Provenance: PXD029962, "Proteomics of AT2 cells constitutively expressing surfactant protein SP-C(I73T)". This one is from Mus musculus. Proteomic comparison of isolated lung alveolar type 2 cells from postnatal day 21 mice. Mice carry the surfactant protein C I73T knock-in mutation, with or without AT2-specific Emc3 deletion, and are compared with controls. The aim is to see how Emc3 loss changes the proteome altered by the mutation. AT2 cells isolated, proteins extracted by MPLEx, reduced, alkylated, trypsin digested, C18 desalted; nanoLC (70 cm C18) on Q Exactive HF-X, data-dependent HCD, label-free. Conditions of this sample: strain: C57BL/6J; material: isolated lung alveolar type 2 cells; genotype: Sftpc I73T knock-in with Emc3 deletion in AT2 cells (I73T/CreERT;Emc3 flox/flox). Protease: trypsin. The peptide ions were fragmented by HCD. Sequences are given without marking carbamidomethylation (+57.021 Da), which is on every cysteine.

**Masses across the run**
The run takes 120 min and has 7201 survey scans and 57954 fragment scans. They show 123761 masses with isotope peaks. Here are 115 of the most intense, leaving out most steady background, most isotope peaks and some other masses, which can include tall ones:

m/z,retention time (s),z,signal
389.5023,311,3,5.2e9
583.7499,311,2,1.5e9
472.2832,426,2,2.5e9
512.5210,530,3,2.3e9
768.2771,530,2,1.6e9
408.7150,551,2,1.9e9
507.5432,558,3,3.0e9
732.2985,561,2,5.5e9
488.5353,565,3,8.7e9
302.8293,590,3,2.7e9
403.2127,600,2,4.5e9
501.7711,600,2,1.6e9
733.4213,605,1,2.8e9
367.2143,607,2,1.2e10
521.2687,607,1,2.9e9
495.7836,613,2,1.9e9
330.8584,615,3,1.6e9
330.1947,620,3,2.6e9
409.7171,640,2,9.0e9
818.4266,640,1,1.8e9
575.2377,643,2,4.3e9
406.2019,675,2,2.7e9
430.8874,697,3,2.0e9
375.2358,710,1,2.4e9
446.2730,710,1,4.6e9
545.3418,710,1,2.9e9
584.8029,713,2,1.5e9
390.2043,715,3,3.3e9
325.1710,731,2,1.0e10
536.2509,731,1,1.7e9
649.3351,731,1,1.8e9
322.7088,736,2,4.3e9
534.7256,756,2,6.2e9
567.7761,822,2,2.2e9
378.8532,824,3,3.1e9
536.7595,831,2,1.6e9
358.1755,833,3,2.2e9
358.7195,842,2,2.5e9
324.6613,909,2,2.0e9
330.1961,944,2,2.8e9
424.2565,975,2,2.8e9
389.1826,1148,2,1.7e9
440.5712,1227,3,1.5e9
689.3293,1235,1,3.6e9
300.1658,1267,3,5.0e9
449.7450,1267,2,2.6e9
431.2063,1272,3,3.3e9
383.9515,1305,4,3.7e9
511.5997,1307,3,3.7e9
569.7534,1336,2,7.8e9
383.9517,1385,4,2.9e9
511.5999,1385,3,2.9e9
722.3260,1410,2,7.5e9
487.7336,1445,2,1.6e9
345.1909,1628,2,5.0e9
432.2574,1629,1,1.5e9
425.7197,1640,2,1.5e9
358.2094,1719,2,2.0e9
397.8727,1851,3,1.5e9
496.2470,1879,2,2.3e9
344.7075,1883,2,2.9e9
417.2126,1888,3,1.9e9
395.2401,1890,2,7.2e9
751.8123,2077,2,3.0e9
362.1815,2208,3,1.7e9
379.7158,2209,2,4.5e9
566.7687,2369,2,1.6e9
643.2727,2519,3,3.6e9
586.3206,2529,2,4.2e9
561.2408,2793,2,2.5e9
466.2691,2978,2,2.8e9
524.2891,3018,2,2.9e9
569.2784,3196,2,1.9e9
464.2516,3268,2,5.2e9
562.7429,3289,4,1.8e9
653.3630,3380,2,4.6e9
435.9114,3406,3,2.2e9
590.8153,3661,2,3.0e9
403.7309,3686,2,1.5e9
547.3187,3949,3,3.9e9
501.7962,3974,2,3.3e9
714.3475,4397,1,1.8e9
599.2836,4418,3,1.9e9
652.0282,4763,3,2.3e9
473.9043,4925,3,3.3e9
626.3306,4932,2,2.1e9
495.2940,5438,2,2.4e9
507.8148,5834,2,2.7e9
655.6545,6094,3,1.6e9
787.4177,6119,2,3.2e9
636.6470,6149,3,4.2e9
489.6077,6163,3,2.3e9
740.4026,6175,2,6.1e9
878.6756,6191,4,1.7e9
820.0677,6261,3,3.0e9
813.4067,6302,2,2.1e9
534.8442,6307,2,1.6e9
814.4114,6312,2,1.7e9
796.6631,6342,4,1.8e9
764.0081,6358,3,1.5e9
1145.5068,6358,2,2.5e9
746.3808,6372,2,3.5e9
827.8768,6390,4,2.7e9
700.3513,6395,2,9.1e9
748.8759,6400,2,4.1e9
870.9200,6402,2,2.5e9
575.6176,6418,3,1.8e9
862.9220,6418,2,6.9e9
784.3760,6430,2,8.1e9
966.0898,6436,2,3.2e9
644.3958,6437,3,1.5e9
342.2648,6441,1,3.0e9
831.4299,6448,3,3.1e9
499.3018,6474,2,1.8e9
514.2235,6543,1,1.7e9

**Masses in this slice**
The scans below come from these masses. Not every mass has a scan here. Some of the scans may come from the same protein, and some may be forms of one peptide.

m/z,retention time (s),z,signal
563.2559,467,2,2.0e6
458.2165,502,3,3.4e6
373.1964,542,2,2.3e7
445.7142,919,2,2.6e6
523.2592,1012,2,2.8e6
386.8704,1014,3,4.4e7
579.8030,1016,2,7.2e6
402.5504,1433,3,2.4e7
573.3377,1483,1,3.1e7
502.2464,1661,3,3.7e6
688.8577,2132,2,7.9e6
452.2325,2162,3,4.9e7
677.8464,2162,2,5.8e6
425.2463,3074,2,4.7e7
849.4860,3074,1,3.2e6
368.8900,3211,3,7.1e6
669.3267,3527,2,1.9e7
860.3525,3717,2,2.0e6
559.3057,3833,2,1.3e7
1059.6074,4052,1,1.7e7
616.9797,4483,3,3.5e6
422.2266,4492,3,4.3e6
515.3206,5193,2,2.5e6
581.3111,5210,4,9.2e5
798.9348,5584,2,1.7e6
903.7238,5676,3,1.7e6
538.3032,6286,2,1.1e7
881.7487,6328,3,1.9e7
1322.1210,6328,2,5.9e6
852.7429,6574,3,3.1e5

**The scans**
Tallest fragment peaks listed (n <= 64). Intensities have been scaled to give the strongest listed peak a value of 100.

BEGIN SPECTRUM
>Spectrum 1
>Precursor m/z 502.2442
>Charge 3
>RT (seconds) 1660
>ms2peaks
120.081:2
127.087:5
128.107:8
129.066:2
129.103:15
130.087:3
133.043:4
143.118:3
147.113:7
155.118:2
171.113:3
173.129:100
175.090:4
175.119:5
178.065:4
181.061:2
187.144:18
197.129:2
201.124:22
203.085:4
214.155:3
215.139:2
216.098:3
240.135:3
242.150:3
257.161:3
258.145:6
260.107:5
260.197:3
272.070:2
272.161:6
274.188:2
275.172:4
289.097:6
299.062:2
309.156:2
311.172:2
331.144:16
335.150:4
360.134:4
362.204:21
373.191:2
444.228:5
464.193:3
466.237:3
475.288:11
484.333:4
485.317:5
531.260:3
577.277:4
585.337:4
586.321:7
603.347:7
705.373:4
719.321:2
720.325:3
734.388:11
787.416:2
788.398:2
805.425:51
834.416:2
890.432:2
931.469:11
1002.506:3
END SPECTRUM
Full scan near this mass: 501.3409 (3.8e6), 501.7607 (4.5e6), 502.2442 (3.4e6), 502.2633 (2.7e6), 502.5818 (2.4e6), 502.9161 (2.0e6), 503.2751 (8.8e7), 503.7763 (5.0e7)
Peak identities: 175.119 [y1 +R], 335.150 [y2 +C], 464.193 [y3 +E], 577.277 [y4 +I], 705.373 [y5 +K], 834.416 [y6 +E], 931.469 [y7 +P], 466.237 [y7^2], 1002.506 [y8 +A], 215.139 [b2 +TL], 197.129 [b2-H2O], 187.144 [a2], 133.043 [Imm-C(cam)]
Suggested sequence: TLCQAPEKIECR, 0.90

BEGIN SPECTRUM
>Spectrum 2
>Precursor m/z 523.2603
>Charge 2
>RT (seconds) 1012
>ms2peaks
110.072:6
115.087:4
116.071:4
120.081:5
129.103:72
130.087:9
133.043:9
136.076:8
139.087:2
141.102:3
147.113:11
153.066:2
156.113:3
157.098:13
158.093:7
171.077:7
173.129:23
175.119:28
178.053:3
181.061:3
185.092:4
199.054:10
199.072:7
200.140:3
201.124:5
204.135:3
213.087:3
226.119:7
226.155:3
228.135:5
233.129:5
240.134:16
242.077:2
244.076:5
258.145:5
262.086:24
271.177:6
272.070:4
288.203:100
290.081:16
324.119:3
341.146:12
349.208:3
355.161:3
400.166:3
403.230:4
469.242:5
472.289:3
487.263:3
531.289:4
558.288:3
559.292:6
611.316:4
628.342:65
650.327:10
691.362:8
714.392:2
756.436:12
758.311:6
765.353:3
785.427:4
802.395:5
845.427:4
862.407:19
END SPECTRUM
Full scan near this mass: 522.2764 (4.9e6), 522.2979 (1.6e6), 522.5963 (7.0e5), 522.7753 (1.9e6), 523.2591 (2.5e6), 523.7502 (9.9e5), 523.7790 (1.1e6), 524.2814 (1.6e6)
Peak identities: 175.119 [y1 +R], 288.203 [y2 +I], 403.230 [y3 +D], 531.289 [y4 +Q], 628.342 [y5 +P], 756.436 [y6 +K], 290.081 [b2 +CE], 758.311 [b6], 158.093 [y1-NH3], 271.177 [y2-NH3], 611.316 [y5-NH3], 272.070 [b2-H2O], 400.166 [b3-H2O], 133.043 [a1], 262.086 [a2], 226.119 [int(PQ)], 226.155 [int(KP)], 240.134 [int(EK-H2O)], 258.145 [int(EK)], 341.146 [int(PQD)], 469.242 [int(KPQD)]
Suggested sequence: CEKPQDIR, 0.99

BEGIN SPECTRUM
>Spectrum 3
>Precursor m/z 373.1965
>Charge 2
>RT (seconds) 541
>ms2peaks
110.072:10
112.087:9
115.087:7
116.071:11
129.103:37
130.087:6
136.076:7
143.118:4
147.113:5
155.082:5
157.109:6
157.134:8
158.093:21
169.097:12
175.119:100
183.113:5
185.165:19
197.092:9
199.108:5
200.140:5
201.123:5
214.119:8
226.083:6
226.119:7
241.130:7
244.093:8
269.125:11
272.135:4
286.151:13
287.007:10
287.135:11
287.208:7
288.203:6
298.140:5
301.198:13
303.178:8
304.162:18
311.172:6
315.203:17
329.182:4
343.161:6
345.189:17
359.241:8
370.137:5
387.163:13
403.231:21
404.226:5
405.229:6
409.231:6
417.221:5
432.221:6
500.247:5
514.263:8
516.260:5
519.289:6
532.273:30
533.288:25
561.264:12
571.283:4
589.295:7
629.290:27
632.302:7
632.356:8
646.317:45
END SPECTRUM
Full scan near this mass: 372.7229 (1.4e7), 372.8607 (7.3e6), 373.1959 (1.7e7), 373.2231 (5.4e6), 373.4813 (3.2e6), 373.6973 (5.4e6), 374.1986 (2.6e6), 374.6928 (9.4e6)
Peak identities: 175.119 [y1 +R], 304.162 [y2 +E], 432.221 [y4 +GA], 561.264 [y5 +E], 632.302 [y6 +A], 157.109 [y1-H2O], 158.093 [y1-NH3], 286.151 [y2-H2O], 287.135 [y2-NH3], 157.134 [a2], 112.087 [Imm-R-NH3]
Suggested sequence: LAEGAER, 0.85; else EAAADLR, 0.10
More than one peptide fits the precursor and some of the fragments.

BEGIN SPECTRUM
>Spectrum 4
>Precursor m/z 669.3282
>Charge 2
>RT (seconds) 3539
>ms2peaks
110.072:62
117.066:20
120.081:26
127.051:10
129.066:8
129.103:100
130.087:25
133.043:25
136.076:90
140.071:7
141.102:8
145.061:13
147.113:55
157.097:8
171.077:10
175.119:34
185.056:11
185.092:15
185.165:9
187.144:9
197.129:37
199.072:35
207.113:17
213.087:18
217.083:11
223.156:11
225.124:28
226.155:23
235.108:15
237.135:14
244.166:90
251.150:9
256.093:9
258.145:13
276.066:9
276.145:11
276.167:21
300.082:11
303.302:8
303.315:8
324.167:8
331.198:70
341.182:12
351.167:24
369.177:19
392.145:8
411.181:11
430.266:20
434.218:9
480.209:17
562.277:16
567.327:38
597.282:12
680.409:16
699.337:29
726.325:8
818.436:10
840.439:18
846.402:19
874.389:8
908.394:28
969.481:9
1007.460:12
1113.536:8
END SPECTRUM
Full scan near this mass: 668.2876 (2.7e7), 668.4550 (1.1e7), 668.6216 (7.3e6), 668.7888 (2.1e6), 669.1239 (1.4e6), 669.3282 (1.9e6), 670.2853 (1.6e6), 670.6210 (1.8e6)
Peak identities: 147.113 [y1 +K], 244.166 [y2 +P], 331.198 [y3 +S], 430.266 [y4 +V], 567.327 [y5 +H], 680.409 [y6 +L], 840.439 [y7 +C], 969.481 [y8 +E], 1113.536 [y10 +GS], 225.124 [b2 +(pyro)-QL], 369.177 [b4 +GS], 908.394 [b8], 1007.460 [b9 +V], 129.103 [y1-H2O], 130.087 [y1-NH3], 226.155 [y2-H2O], 207.113 [b2-H2O], 351.167 [b4-H2O], 480.209 [b5-H2O], 197.129 [a2], 341.182 [a4], 117.066 [int(GS-CO)], 127.051 [int(GS-H2O)], 145.061 [int(GS)], 157.097 [int(SP-CO)], 185.092 [int(SP)], 199.072 [int(SE-H2O)], 217.083 [int(SE)], 223.156 [int(LH-CO)], 237.135 [int(HV)], 251.150 [int(LH)], 258.145 [int(LGS)], 324.167 [int(HVS)], 411.181 [int(CLH)], 110.072 [Imm-H], 133.043 [Imm-C(cam)]
Suggested sequence: (pyro)-QLGSECLHVSPK, 0.90

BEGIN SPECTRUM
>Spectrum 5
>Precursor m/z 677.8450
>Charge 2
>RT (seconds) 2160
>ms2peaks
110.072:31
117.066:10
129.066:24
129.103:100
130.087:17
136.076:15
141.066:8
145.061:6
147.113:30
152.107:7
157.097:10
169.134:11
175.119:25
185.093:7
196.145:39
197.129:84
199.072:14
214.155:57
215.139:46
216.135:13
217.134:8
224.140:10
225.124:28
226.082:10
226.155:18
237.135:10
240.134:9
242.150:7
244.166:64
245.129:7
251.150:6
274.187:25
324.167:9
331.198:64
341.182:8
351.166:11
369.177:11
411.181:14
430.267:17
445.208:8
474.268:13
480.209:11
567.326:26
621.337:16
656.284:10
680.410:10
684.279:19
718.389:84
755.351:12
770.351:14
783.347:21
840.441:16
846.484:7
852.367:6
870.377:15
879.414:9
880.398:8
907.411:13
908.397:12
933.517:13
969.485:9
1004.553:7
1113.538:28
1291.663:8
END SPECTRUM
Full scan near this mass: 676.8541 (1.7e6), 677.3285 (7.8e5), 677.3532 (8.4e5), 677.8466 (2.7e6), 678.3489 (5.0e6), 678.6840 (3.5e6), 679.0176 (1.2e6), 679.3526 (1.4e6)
Against scan 4, the neutral mass is about 17.03 Da heavier. The peaks in common include that scan's y2, y3, y4, y5, y6, y7, y8 and y10. Shifted by that mass: scan 4's b2 to 242.150.
Peak identities: 147.113 [y1 +K], 244.166 [y2 +P], 331.198 [y3 +S], 430.267 [y4 +V], 567.326 [y5 +H], 680.410 [y6 +L], 840.441 [y7 +C], 969.485 [y8 +E], 1113.538 [y10 +GS], 242.150 [b2 +QL], 129.103 [y1-H2O], 130.087 [y1-NH3], 226.155 [y2-H2O], 224.140 [b2-H2O], 225.124 [b2-NH3], 369.177 [b4-NH3], 770.351 [b7-H2O], 907.411 [b8-H2O], 908.397 [b8-NH3], 214.155 [a2], 324.167 [int(HVS)], 411.181 [int(CLH)], 110.072 [Imm-H]
Suggested sequence: QLGSECLHVSPK, 0.99

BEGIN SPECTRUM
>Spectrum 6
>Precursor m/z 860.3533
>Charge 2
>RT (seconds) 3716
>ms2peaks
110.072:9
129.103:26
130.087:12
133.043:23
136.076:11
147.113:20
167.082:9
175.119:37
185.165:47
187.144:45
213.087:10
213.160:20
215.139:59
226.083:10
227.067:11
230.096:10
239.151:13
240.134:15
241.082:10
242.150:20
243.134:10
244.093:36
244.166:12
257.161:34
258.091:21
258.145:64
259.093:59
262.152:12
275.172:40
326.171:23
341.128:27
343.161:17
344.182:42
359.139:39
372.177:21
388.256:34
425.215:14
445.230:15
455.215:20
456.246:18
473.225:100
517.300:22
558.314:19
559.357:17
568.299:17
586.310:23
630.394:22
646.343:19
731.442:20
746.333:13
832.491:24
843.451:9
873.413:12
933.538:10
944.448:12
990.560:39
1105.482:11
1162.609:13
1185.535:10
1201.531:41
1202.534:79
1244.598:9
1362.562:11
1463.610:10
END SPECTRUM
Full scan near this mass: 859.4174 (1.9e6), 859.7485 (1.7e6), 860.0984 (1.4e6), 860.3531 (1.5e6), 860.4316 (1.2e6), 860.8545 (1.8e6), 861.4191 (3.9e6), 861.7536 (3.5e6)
Peak identities: 175.119 [y1 +R], 262.152 [y2 +S], 425.215 [y3 +Y], 873.413 [y7], 944.448 [y8 +A], 1201.531 [y10 +PC], 258.091 [b2 +CP], 359.139 [b3 +T], 341.128 [b3-H2O], 133.043 [a1], 230.096 [a2], 136.076 [Imm-Y]
Suggested sequence: CPTCPCATFAEYSR, 0.99

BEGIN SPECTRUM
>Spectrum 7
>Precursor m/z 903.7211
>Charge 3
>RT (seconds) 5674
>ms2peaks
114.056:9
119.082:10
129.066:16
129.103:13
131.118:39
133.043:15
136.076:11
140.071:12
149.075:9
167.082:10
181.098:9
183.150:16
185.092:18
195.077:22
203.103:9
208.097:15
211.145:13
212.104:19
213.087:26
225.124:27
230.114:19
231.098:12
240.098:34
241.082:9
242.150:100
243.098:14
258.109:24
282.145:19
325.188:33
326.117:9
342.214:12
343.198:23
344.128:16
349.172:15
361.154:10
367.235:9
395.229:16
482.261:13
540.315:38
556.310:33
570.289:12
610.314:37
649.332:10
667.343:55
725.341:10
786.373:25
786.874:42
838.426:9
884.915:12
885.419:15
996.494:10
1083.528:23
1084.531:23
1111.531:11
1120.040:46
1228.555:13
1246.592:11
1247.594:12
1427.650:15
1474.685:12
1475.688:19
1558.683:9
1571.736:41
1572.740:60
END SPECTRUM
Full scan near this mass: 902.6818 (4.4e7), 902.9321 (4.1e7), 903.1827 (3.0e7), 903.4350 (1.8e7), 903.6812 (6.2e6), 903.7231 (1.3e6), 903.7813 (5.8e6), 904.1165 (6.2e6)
Peak identities: 349.172 [y3 +SDK], 1228.555 [y10], 1427.650 [y12 +AQ], 1558.683 [y13 +M], 884.915 [y15^2 +PI], 231.098 [b2 +ET], 129.103 [y1-H2O], 213.087 [b2-H2O], 344.128 [b3-H2O], 203.103 [a2], 133.043 [Imm-C(cam)], 885.419 [y15^2 iso1]
Suggested sequence: ETMCSSMNPIMAQCFDKSELSDK, 0.90

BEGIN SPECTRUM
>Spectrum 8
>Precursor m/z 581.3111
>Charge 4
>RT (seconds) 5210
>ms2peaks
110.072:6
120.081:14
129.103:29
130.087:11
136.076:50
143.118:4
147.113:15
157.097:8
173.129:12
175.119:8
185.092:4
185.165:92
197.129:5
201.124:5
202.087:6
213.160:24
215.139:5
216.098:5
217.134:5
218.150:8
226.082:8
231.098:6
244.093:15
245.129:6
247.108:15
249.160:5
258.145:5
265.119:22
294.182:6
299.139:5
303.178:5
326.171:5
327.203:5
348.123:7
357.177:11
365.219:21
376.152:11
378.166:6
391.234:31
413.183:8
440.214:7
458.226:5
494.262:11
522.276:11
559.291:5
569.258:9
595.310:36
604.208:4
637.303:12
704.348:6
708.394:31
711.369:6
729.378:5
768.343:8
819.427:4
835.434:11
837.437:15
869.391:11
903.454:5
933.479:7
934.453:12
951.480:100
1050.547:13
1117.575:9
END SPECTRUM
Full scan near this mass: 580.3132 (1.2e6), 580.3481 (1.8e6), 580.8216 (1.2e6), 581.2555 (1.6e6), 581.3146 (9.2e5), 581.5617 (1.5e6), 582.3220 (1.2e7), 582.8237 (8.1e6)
Peak identities: 147.113 [y1 +K], 704.348 [y6], 1117.575 [y10], 559.291 [y10^2], 729.378 [b7], 129.103 [y1-H2O], 130.087 [y1-NH3], 258.145 [y2-H2O], 711.369 [b7-H2O], 494.262 [b9-H2O^2], 136.076 [Imm-Y]
Suggested sequence: KLEDAATYLSLPSTKGELEEK, 0.90

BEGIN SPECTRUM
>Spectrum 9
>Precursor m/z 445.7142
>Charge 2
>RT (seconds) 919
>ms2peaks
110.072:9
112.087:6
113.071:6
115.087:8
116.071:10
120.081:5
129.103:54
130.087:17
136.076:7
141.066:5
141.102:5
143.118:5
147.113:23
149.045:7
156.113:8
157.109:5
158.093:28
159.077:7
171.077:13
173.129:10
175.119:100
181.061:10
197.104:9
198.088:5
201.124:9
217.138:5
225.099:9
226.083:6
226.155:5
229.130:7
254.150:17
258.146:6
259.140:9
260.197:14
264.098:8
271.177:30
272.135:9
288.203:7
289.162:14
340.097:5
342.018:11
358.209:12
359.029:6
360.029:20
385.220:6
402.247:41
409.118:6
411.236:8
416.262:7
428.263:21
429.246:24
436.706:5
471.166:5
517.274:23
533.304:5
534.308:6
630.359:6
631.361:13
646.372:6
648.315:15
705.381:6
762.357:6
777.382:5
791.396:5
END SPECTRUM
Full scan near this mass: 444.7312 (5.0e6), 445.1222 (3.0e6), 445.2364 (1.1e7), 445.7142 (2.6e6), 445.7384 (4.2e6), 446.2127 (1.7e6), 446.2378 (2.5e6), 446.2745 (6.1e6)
Peak identities: 175.119 [y1 +R], 289.162 [y2 +N], 402.247 [y3 +I], 517.274 [y4 +D], 259.140 [y4^2], 648.315 [y5 +M], 762.357 [y6 +N], 157.109 [y1-H2O], 158.093 [y1-NH3], 272.135 [y2-NH3], 385.220 [y3-NH3], 225.099 [b2-H2O], 226.083 [b2-NH3], 471.166 [b4-H2O], 436.706 [p-H2O^2], 112.087 [Imm-R-NH3]
Suggested sequence: QNMDINR, 0.99

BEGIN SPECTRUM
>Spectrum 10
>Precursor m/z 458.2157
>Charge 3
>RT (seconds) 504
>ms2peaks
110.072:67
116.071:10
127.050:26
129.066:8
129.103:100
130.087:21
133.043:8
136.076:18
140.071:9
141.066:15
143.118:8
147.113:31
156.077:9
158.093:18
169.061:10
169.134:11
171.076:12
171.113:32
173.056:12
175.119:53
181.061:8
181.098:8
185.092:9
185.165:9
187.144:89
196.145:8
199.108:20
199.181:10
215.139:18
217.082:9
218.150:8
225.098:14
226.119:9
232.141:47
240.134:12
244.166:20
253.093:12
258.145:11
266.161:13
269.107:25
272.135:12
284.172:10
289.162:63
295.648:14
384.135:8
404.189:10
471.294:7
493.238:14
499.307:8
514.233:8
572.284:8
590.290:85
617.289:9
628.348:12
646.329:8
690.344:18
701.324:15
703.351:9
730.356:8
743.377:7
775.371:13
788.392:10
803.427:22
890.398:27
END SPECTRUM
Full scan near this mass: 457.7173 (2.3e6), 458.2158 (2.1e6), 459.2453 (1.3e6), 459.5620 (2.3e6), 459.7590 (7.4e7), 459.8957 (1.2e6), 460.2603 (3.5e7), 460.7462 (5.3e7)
Peak identities: 175.119 [y1 +R], 289.162 [y2 +N], 404.189 [y3 +D], 646.329 [y5 +NK], 775.371 [y6 +E], 890.398 [y7 +D], 514.233 [y8^2 +H], 215.139 [b2 +TI], 158.093 [y1-NH3], 272.135 [y2-NH3], 187.144 [a2], 384.135 [int(MHD)], 110.072 [Imm-H]
Suggested sequence: TIMHDENKDNR, 0.99

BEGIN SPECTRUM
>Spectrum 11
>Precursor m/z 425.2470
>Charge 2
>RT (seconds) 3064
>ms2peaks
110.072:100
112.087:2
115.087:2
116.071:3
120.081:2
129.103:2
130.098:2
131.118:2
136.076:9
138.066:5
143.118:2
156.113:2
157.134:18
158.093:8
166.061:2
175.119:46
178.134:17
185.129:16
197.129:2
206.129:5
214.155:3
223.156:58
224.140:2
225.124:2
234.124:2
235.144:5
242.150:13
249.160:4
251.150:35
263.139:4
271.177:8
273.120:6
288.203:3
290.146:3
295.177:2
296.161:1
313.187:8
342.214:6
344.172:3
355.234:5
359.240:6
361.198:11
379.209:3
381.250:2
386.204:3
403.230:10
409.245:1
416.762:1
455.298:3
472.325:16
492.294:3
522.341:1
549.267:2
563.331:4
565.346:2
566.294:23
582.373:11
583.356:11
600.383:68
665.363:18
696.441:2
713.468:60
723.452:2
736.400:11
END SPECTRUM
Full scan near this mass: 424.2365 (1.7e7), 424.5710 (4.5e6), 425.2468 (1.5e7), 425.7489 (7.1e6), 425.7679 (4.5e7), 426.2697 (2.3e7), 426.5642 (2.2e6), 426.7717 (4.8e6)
Peak identities: 175.119 [y1 +R], 290.146 [y2 +D], 403.230 [y3 +I], 566.294 [y4 +Y], 665.363 [y5 +V], 736.400 [y6 +A], 185.129 [b2 +LA], 158.093 [y1-NH3], 273.120 [y2-NH3], 386.204 [y3-NH3], 549.267 [y4-NH3], 157.134 [a2], 112.087 [Imm-R-NH3], 136.076 [Imm-Y]
Suggested sequence: LAVYIDR, 0.99

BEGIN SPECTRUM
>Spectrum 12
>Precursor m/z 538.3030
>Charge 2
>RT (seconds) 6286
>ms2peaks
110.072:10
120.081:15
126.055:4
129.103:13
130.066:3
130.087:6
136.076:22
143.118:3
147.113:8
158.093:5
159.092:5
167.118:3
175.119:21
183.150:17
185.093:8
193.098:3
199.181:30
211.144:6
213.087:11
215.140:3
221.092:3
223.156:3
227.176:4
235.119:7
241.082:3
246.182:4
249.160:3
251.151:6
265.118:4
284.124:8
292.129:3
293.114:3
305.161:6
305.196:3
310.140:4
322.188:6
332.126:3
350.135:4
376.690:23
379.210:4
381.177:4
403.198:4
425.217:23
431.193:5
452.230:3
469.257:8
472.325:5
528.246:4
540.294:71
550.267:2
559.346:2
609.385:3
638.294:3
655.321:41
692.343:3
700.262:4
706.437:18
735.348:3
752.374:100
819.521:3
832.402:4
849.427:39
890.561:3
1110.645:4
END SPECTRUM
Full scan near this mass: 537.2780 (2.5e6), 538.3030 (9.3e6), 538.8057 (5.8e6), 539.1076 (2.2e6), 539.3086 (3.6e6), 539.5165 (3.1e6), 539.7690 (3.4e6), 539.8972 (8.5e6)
Peak identities: 175.119 [y1 +R], 322.188 [y2 +F], 469.257 [y3 +F], 540.294 [y4 +A], 655.321 [y5 +D], 752.374 [y6 +P], 376.690 [y6^2], 849.427 [y7 +P], 425.217 [y7^2], 227.176 [b2 +LI], 158.093 [y1-NH3], 305.161 [y2-NH3], 452.230 [y3-NH3], 638.294 [y5-NH3], 735.348 [y6-NH3], 832.402 [y7-NH3], 199.181 [a2], 183.150 [int(IP-CO)], 185.093 [int(PD-CO)], 211.144 [int(IP)], 213.087 [int(PD)], 284.124 [int(PDA)], 310.140 [int(PPD)], 381.177 [int(PPDA)], 431.193 [int(PDAF)], 528.246 [int(PPDAF)], 120.081 [Imm-F]
Suggested sequence: LIPPDAFFR, 0.99

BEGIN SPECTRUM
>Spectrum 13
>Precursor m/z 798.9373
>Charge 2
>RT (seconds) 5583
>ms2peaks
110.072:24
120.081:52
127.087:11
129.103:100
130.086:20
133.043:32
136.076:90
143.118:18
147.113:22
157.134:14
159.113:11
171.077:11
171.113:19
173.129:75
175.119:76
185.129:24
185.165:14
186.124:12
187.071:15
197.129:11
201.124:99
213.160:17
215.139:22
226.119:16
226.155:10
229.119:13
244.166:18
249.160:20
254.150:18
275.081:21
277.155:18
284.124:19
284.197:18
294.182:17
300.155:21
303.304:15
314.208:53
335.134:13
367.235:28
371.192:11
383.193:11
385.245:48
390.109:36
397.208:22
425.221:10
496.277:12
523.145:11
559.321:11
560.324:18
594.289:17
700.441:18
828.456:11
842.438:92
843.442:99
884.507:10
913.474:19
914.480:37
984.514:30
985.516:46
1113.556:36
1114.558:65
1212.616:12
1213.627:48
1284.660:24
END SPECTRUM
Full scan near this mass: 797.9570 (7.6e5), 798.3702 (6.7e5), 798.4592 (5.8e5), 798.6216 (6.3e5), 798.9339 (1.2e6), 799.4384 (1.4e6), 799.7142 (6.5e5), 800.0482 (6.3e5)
Peak identities: 175.119 [y1 +R], 559.321 [y5], 842.438 [y8 +PGE], 913.474 [y9 +A], 984.514 [y10 +A], 1113.556 [y11 +E], 1212.616 [y12 +V], 201.124 [b2 +TV], 314.208 [b3 +L], 385.245 [b4 +A], 367.235 [b4-H2O], 173.129 [a2], 226.119 [int(APG)], 284.124 [int(PGE)], 284.197 [int(VLA)], 300.155 [int(AVE)], 371.192 [int(AVEA)], 397.208 [int(PGEL)], 496.277 [int(PGELV)], 843.442 [y8 iso1]
Suggested sequence: TVLAVEAAPGELVGDR, 0.99

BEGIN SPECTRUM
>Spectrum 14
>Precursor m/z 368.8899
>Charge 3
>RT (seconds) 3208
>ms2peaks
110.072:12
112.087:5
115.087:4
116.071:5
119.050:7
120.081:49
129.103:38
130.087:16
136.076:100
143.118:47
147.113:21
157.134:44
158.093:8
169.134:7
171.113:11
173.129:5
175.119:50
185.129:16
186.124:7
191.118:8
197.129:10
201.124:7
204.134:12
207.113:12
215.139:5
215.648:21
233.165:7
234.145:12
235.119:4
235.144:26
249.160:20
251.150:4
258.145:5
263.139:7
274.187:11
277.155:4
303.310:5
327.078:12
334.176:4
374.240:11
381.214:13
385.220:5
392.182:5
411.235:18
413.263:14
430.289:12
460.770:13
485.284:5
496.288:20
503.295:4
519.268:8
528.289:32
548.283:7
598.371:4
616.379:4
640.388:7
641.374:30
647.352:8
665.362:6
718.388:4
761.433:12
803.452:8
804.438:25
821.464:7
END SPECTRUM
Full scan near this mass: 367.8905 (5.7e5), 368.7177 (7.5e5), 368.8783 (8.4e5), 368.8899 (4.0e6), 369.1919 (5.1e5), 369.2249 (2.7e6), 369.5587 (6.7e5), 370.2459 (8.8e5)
Relative to scan 11, the neutral mass is about 255.17 Da heavier. Recurring here: that scan's b2 and y1. Moved by the same mass: scan 11's y4 to 821.464 (y6 here).
Peak identities: 175.119 [y1 +R], 274.187 [y2 +V], 430.289 [y3 +R], 215.648 [y3^2], 821.464 [y6 +YID], 411.235 [y6^2], 460.770 [y7^2 +V], 496.288 [y8^2 +A], 185.129 [b2 +LA], 158.093 [y1-NH3], 413.263 [y3-NH3], 528.289 [y4-NH3], 640.388 [y5-H2O], 641.374 [y5-NH3], 803.452 [y6-H2O], 804.438 [y6-NH3], 157.134 [a2], 143.118 [int(AV-CO)], 171.113 [int(AV)], 235.144 [int(VY-CO)], 249.160 [int(YI-CO)], 263.139 [int(VY)], 277.155 [int(YI)], 334.176 [int(AVY)], 385.220 [int(IDR)], 392.182 [int(YID)], 548.283 [int(YIDR)], 112.087 [Imm-R-NH3], 136.076 [Imm-Y]
Suggested sequence: LAVYIDRVR, 0.99

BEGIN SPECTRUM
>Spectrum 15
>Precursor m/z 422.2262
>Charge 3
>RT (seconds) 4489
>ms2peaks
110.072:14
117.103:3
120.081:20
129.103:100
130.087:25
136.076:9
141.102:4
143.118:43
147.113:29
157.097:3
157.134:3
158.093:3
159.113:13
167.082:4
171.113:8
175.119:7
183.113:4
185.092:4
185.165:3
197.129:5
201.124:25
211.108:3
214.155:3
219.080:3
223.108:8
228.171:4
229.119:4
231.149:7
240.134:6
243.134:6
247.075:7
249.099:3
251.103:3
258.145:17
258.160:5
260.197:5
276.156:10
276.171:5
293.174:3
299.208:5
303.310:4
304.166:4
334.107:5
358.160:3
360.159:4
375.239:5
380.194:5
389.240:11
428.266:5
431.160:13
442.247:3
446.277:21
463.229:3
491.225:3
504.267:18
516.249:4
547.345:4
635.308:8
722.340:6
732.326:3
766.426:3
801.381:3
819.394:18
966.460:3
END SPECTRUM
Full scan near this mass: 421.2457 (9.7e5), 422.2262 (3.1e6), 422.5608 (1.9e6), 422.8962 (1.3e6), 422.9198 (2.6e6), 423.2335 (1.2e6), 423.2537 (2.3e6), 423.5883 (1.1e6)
Peak identities: 147.113 [y1 +K], 276.156 [y2 +E], 389.240 [y3 +L], 504.267 [y4 +D], 635.308 [y5 +M], 722.340 [y6 +S], 819.394 [y7 +P], 966.460 [y8 +F], 171.113 [b2 +AV], 299.208 [b3 +K], 446.277 [b4 +F], 129.103 [y1-H2O], 130.087 [y1-NH3], 258.145 [y2-H2O], 801.381 [y7-H2O], 141.102 [b3-H2O^2], 428.266 [b4-H2O], 143.118 [a2], 157.097 [int(PS-CO)], 167.082 [int(PS-H2O)], 185.092 [int(PS)], 201.124 [int(DL-CO)], 219.080 [int(SM)], 228.171 [int(VK)], 229.119 [int(DL)], 243.134 [int(LE)], 247.075 [int(MD)], 276.171 [int(KF)], 334.107 [int(SMD)], 358.160 [int(DLE)], 360.159 [int(MDL)], 375.239 [int(VKF)], 431.160 [int(PSMD)], 120.081 [Imm-F]
Suggested sequence: AVKFPSMDLEK, 0.99

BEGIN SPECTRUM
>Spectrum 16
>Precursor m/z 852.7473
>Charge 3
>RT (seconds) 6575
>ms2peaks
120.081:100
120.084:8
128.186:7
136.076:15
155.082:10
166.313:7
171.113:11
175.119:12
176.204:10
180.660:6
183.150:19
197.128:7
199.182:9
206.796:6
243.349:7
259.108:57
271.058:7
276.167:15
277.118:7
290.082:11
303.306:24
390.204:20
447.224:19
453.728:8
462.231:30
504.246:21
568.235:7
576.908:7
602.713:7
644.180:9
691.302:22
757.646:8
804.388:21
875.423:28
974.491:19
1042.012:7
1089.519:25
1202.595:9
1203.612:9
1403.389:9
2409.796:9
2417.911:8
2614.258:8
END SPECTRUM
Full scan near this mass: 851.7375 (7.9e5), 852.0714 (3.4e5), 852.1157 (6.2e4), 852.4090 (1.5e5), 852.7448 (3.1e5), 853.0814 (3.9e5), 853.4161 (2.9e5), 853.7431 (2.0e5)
Peak identities: 175.119 [y1 +R], 276.167 [y2 +T], 462.231 [y4 +GE], 691.302 [y6 +ND], 804.388 [y7 +L], 875.423 [y8 +A], 974.491 [y9 +V], 1089.519 [y10 +D], 1202.595 [y11 +I], 277.118 [b2 +(ac)-SF], 390.204 [b3 +L], 447.224 [b4 +G], 504.246 [b5 +G], 259.108 [b2-H2O], 155.082 [int(GP)], 171.113 [int(LG)], 290.082 [int(CE)], 120.081 [Imm-F]
Suggested sequence: (ac)-SFLGGFFGPICEIDVALNDGETR, 0.99

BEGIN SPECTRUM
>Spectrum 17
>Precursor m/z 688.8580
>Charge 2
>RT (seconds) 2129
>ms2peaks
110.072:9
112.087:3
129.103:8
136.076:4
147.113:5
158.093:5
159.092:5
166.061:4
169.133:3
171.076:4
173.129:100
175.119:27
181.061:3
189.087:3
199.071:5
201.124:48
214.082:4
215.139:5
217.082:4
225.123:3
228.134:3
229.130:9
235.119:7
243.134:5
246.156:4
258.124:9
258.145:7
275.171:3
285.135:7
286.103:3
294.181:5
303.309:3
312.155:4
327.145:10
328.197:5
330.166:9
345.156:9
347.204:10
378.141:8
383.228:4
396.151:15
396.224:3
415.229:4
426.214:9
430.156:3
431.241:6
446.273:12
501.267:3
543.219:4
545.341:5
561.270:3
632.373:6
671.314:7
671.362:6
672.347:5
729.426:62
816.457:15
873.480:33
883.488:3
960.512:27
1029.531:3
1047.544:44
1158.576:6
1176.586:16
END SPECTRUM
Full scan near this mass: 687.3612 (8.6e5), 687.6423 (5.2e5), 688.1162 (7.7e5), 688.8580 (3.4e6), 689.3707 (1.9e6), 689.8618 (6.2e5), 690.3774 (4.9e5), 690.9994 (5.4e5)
Peak identities: 175.119 [y1 +R], 246.156 [y2 +A], 347.204 [y3 +T], 446.273 [y4 +V], 545.341 [y5 +V], 632.373 [y6 +S], 729.426 [y7 +P], 816.457 [y8 +S], 873.480 [y9 +G], 960.512 [y10 +S], 1047.544 [y11 +S], 1176.586 [y12 +E], 201.124 [b2 +SL], 330.166 [b3 +E], 158.093 [y1-NH3], 229.130 [y2-NH3], 1029.531 [y11-H2O], 1158.576 [y12-H2O], 312.155 [b3-H2O], 173.129 [a2], 189.087 [int(ES-CO)], 199.071 [int(ES-H2O)], 215.139 [int(LE-CO)], 217.082 [int(ES)], 225.123 [int(LE-H2O)], 243.134 [int(LE)], 383.228 [int(PSVV)], 112.087 [Imm-R-NH3]
Suggested sequence: SLESSGSPSVVTAR, 0.99

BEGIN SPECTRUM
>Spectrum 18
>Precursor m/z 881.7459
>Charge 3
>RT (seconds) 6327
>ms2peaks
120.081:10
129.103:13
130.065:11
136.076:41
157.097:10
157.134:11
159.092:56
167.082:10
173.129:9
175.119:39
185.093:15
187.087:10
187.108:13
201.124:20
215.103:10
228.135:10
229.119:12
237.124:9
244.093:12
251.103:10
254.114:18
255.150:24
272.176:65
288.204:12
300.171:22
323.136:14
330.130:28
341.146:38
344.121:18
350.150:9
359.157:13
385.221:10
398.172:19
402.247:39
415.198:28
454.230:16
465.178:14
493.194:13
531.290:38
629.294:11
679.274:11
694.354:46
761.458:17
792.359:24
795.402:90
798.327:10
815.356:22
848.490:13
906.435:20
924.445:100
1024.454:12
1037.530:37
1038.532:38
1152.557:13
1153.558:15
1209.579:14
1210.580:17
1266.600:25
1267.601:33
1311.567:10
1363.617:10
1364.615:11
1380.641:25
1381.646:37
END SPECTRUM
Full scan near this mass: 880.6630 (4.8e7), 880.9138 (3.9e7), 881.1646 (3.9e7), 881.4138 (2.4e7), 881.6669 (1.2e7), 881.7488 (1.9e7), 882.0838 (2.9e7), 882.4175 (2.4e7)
Peak identities: 175.119 [y1 +R], 288.204 [y2 +I], 402.247 [y3 +N], 531.290 [y4 +E], 694.354 [y5 +Y], 795.402 [y6 +T], 924.445 [y7 +E], 1037.530 [y8 +I], 1152.557 [y9 +D], 1209.579 [y10 +G], 1266.600 [y11 +G], 1380.641 [y12 +N], 300.171 [b2 +WI], 415.198 [b3 +D], 629.294 [b5 +VD], 792.359 [b6 +Y], 385.221 [y3-NH3], 906.435 [y7-H2O], 1363.617 [y12-NH3], 272.176 [a2], 157.097 [int(PS-CO)], 167.082 [int(PS-H2O)], 173.129 [int(SI-CO)], 185.093 [int(PS)], 187.108 [int(DV-CO)], 201.124 [int(SI)], 215.103 [int(DV)], 228.135 [int(IN)], 229.119 [int(ID)], 244.093 [int(EN)], 330.130 [int(DVD)], 344.121 [int(NGGD)], 359.157 [int(PSSS)], 493.194 [int(DVDY)], 136.076 [Imm-Y], 159.092 [Imm-W], 1038.532 [y8 iso1], 1153.558 [y9 iso1], 1210.580 [y10 iso1], 1267.601 [y11 iso1], 1364.615 [y12-NH3 iso1], 1381.646 [y12 iso1]
Suggested sequence: WIDVDYPSSSINGGDIETYENIR, 0.99

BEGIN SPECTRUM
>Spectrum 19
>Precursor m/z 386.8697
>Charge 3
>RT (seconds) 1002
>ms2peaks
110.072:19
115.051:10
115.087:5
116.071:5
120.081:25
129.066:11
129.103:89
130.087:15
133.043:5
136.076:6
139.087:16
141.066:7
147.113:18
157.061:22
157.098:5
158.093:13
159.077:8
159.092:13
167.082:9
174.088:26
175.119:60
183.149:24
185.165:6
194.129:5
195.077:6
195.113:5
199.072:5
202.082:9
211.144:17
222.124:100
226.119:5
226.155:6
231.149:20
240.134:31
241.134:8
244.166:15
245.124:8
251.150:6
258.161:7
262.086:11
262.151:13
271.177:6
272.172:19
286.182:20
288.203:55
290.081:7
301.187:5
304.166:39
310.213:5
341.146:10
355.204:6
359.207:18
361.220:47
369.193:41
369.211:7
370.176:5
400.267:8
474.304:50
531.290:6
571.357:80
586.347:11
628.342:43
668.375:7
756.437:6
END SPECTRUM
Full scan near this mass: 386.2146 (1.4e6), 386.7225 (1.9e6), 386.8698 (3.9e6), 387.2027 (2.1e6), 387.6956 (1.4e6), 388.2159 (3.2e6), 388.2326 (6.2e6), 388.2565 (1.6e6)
Compared with scan 2, this peptide measures about 113.08 Da heavier. The two peak together, so the shorter may have broken off the longer in the ion source. The peaks in common include that scan's y1, y2, y4, y5 and y6.
Peak identities: 175.119 [y1 +R], 288.203 [y2 +I], 531.290 [y4 +QD], 628.342 [y5 +P], 756.437 [y6 +K], 158.093 [y1-NH3], 271.177 [y2-NH3], 370.176 [b6-NH3^2], 133.043 [Imm-C(cam)]
Suggested sequence: ICEKPQDIR, 0.99

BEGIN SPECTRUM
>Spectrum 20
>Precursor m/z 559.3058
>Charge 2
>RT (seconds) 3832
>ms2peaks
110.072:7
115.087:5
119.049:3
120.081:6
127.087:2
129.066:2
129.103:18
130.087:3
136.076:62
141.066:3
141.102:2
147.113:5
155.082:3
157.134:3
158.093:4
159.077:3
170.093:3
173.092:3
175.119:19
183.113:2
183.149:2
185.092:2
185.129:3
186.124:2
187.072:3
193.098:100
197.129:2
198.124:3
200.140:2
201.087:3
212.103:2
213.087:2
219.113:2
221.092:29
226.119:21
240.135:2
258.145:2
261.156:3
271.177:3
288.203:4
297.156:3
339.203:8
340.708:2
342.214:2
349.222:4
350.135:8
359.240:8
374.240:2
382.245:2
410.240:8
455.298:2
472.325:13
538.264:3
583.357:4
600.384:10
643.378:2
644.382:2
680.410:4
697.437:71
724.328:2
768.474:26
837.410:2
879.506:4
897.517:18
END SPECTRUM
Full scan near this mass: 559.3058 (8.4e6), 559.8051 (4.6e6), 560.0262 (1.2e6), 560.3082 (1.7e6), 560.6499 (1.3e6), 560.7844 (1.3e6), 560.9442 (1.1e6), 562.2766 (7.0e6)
Peak identities: 175.119 [y1 +R], 288.203 [y2 +L], 359.240 [y3 +A], 472.325 [y4 +I], 600.384 [y5 +Q], 697.437 [y6 +P], 349.222 [y6^2], 768.474 [y7 +A], 897.517 [y8 +E], 221.092 [b2 +GY], 350.135 [b3 +E], 158.093 [y1-NH3], 271.177 [y2-NH3], 342.214 [y3-NH3], 455.298 [y4-NH3], 583.357 [y5-NH3], 680.410 [y6-NH3], 340.708 [y6-NH3^2], 879.506 [y8-H2O], 193.098 [a2], 157.134 [int(IA-CO)], 173.092 [int(EA-CO)], 185.129 [int(IA)], 198.124 [int(PQ-CO)], 201.087 [int(EA)], 226.119 [int(PQ)], 297.156 [int(APQ)], 339.203 [int(PQI)], 410.240 [int(APQI)], 136.076 [Imm-Y]
Suggested sequence: GYEAPQIALR, 0.99

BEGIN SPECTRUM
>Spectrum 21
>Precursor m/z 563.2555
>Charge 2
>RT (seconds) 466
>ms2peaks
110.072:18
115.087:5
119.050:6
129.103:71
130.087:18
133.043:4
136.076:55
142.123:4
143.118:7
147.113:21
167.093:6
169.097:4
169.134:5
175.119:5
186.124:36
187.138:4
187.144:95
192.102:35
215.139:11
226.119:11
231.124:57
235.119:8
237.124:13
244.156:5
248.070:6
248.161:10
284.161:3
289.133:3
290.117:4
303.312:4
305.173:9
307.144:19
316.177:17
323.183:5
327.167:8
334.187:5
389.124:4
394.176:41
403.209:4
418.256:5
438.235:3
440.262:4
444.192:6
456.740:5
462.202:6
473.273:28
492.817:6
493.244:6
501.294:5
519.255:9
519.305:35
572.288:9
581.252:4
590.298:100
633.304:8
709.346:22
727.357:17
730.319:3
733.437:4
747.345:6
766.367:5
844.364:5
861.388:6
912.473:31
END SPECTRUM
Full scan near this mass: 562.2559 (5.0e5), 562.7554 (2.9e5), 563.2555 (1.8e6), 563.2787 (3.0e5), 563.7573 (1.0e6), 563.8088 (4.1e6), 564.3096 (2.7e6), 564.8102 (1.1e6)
Peak identities: 147.113 [y1 +K], 248.161 [y2 +T], 473.273 [y4 +PQ], 633.304 [y5 +C], 747.345 [y6 +N], 861.388 [y7 +N], 129.103 [y1-H2O], 130.087 [y1-NH3], 730.319 [y6-NH3], 844.364 [y7-NH3], 237.124 [a2], 133.043 [Imm-C(cam)], 136.076 [Imm-Y]
Suggested sequence: YTNNCPQTK, 0.99
Probable second peptide in the scan: TLGKHPVSCK (2+, m/z 563.81): 215.139 [b2], 307.144 [y2], 394.176 [y3], 493.244 [y4], 590.298 [y5], 727.357 [y6], 733.437 [b7], 912.473 [y8]

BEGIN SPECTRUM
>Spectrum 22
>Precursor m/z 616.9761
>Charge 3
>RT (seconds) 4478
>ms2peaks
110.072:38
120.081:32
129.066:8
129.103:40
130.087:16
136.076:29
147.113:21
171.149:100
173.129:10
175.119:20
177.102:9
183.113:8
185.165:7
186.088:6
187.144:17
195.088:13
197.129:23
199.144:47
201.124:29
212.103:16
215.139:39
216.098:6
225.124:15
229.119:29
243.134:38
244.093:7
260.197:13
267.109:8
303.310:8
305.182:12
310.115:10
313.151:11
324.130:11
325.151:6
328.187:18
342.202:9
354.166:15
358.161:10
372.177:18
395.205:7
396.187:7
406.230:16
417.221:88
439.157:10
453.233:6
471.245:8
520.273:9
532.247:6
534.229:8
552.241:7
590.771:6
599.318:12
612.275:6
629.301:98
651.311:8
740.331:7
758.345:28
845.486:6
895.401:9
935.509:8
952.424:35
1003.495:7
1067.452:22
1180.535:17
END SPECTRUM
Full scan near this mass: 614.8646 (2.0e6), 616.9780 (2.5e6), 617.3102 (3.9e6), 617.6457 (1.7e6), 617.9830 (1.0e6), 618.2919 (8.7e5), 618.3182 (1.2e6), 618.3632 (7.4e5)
Peak identities: 175.119 [y1 +R], 417.221 [y4 +GGQ], 532.247 [y5 +D], 629.301 [y6 +P], 758.345 [y7 +E], 895.401 [y8 +H], 952.424 [y9 +G], 1067.452 [y10 +D], 534.229 [y10^2], 1180.535 [y11 +L], 590.771 [y11^2], 199.144 [b2 +VV], 328.187 [b3 +E], 612.275 [y6-NH3], 740.331 [y7-H2O], 171.149 [a2], 186.088 [int(GQ)], 195.088 [int(GH)], 201.124 [int(VE-CO)], 215.139 [int(EL-CO)], 225.124 [int(EL-H2O)], 229.119 [int(VE)], 243.134 [int(EL)], 267.109 [int(HE)], 310.115 [int(DGH)], 324.130 [int(GHE)], 342.202 [int(VEL)], 354.166 [int(ELE-H2O)], 372.177 [int(ELE)], 439.157 [int(DGHE)], 471.245 [int(VELE)], 110.072 [Imm-H]
Suggested sequence: VVELEVLDGHEPDGGQR, 0.99

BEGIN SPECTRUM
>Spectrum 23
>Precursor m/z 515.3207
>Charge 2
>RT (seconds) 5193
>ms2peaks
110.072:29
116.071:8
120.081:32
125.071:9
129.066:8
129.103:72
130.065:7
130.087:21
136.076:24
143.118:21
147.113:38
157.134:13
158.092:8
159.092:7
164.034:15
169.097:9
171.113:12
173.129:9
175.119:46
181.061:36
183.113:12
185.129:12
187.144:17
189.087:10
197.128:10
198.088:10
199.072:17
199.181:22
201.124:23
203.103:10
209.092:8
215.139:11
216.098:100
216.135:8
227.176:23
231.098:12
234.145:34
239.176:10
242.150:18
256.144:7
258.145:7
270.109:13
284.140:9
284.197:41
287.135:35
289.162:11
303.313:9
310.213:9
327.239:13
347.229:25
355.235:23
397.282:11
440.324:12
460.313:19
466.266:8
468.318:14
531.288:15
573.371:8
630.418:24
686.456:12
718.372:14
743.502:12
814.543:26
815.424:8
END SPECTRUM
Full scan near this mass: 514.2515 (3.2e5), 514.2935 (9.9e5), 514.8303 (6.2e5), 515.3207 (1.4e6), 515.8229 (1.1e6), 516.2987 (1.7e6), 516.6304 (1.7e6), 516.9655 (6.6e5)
Peak identities: 147.113 [y1 +K], 234.145 [y2 +S], 347.229 [y3 +L], 460.313 [y4 +L], 630.418 [y6 +GI], 743.502 [y7 +L], 814.543 [y8 +A], 216.098 [b2 +SQ], 287.135 [b3 +A], 129.103 [y1-H2O], 130.087 [y1-NH3], 216.135 [y2-H2O], 198.088 [b2-H2O], 199.072 [b2-NH3], 270.109 [b3-NH3], 242.150 [int(ALG)], 284.197 [int(LGI)], 355.235 [int(ALGI)], 397.282 [int(LGIL)]
Suggested sequence: SQALGILLSK, 0.99

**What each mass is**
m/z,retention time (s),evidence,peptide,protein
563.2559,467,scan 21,YTNNCPQTK,Muc5b
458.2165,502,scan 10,TIMHDENKDNR,Dock1
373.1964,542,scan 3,LAEGAER,-
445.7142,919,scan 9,QNMDINR,Dock1
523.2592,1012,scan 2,CEKPQDIR,Muc5b
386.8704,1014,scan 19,ICEKPQDIR,Muc5b
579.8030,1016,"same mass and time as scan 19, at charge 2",ICEKPQDIR,Muc5b
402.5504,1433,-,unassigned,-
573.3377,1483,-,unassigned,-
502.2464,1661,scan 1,TLCQAPEKIECR,Muc5b
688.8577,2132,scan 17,SLESSGSPSVVTAR,Muc5b
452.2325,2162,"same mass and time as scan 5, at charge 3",QLGSECLHVSPK,Acot1
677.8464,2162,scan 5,QLGSECLHVSPK,Acot1
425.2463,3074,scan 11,LAVYIDR,Lmna
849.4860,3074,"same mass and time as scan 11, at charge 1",LAVYIDR,Lmna
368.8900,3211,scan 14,LAVYIDRVR,Lmna
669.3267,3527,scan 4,(pyro)-QLGSECLHVSPK,Acot1
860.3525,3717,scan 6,CPTCPCATFAEYSR,Muc5b
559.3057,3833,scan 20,GYEAPQIALR,Cab39l
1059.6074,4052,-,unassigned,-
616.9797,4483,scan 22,VVELEVLDGHEPDGGQR,Acot1 (or a close relative)
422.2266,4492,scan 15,AVKFPSMDLEK,Muc5b
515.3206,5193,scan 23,SQALGILLSK,Ccdc141
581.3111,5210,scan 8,KLEDAATYLSLPSTKGELEEK,Dock1
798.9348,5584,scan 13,TVLAVEAAPGELVGDR,Tbc1d2b
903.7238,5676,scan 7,ETMCSSMNPIMAQCFDKSELSDK,Myo1c
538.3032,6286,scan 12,LIPPDAFFR,Muc5b
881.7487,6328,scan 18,WIDVDYPSSSINGGDIETYENIR,Muc5b
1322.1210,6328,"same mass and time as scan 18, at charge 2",WIDVDYPSSSINGGDIETYENIR,Muc5b
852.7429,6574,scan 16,(ac)-SFLGGFFGPICEIDVALNDGETR,Vps26a

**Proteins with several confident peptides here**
- Scans 1, 2, 6, 12, 15, 17, 18, 19 and 21: 9 peptides of Mucin-2 (Muc5b, E9Q5I3). These scans cover residues 298-311, 695-703, 1388-1398, 1578-1600, 1606-1614, 1750-1763, 3655-3666 and 4351-4359 of its 4800 residues.
- Scans 4, 5 and 22: 2 peptides of Acyl-coenzyme A thioesterase 1 (Acot1, O55137). These scans cover residues 103-119 and 407-418 of its 419 residues. 1 of the peptides could also come from a close relative.
- Scans 8, 9 and 10: 3 peptides of Dedicator of cytokinesis protein 1 (Dock1, Q8BUR4). These scans cover residues 207-213, 560-580 and 1186-1196 of its 1865 residues.
- Scans 11 and 14: 2 peptides of Prelamin-A/C (Lmna, P48678). These scans cover residues 42-50 of its 665 residues.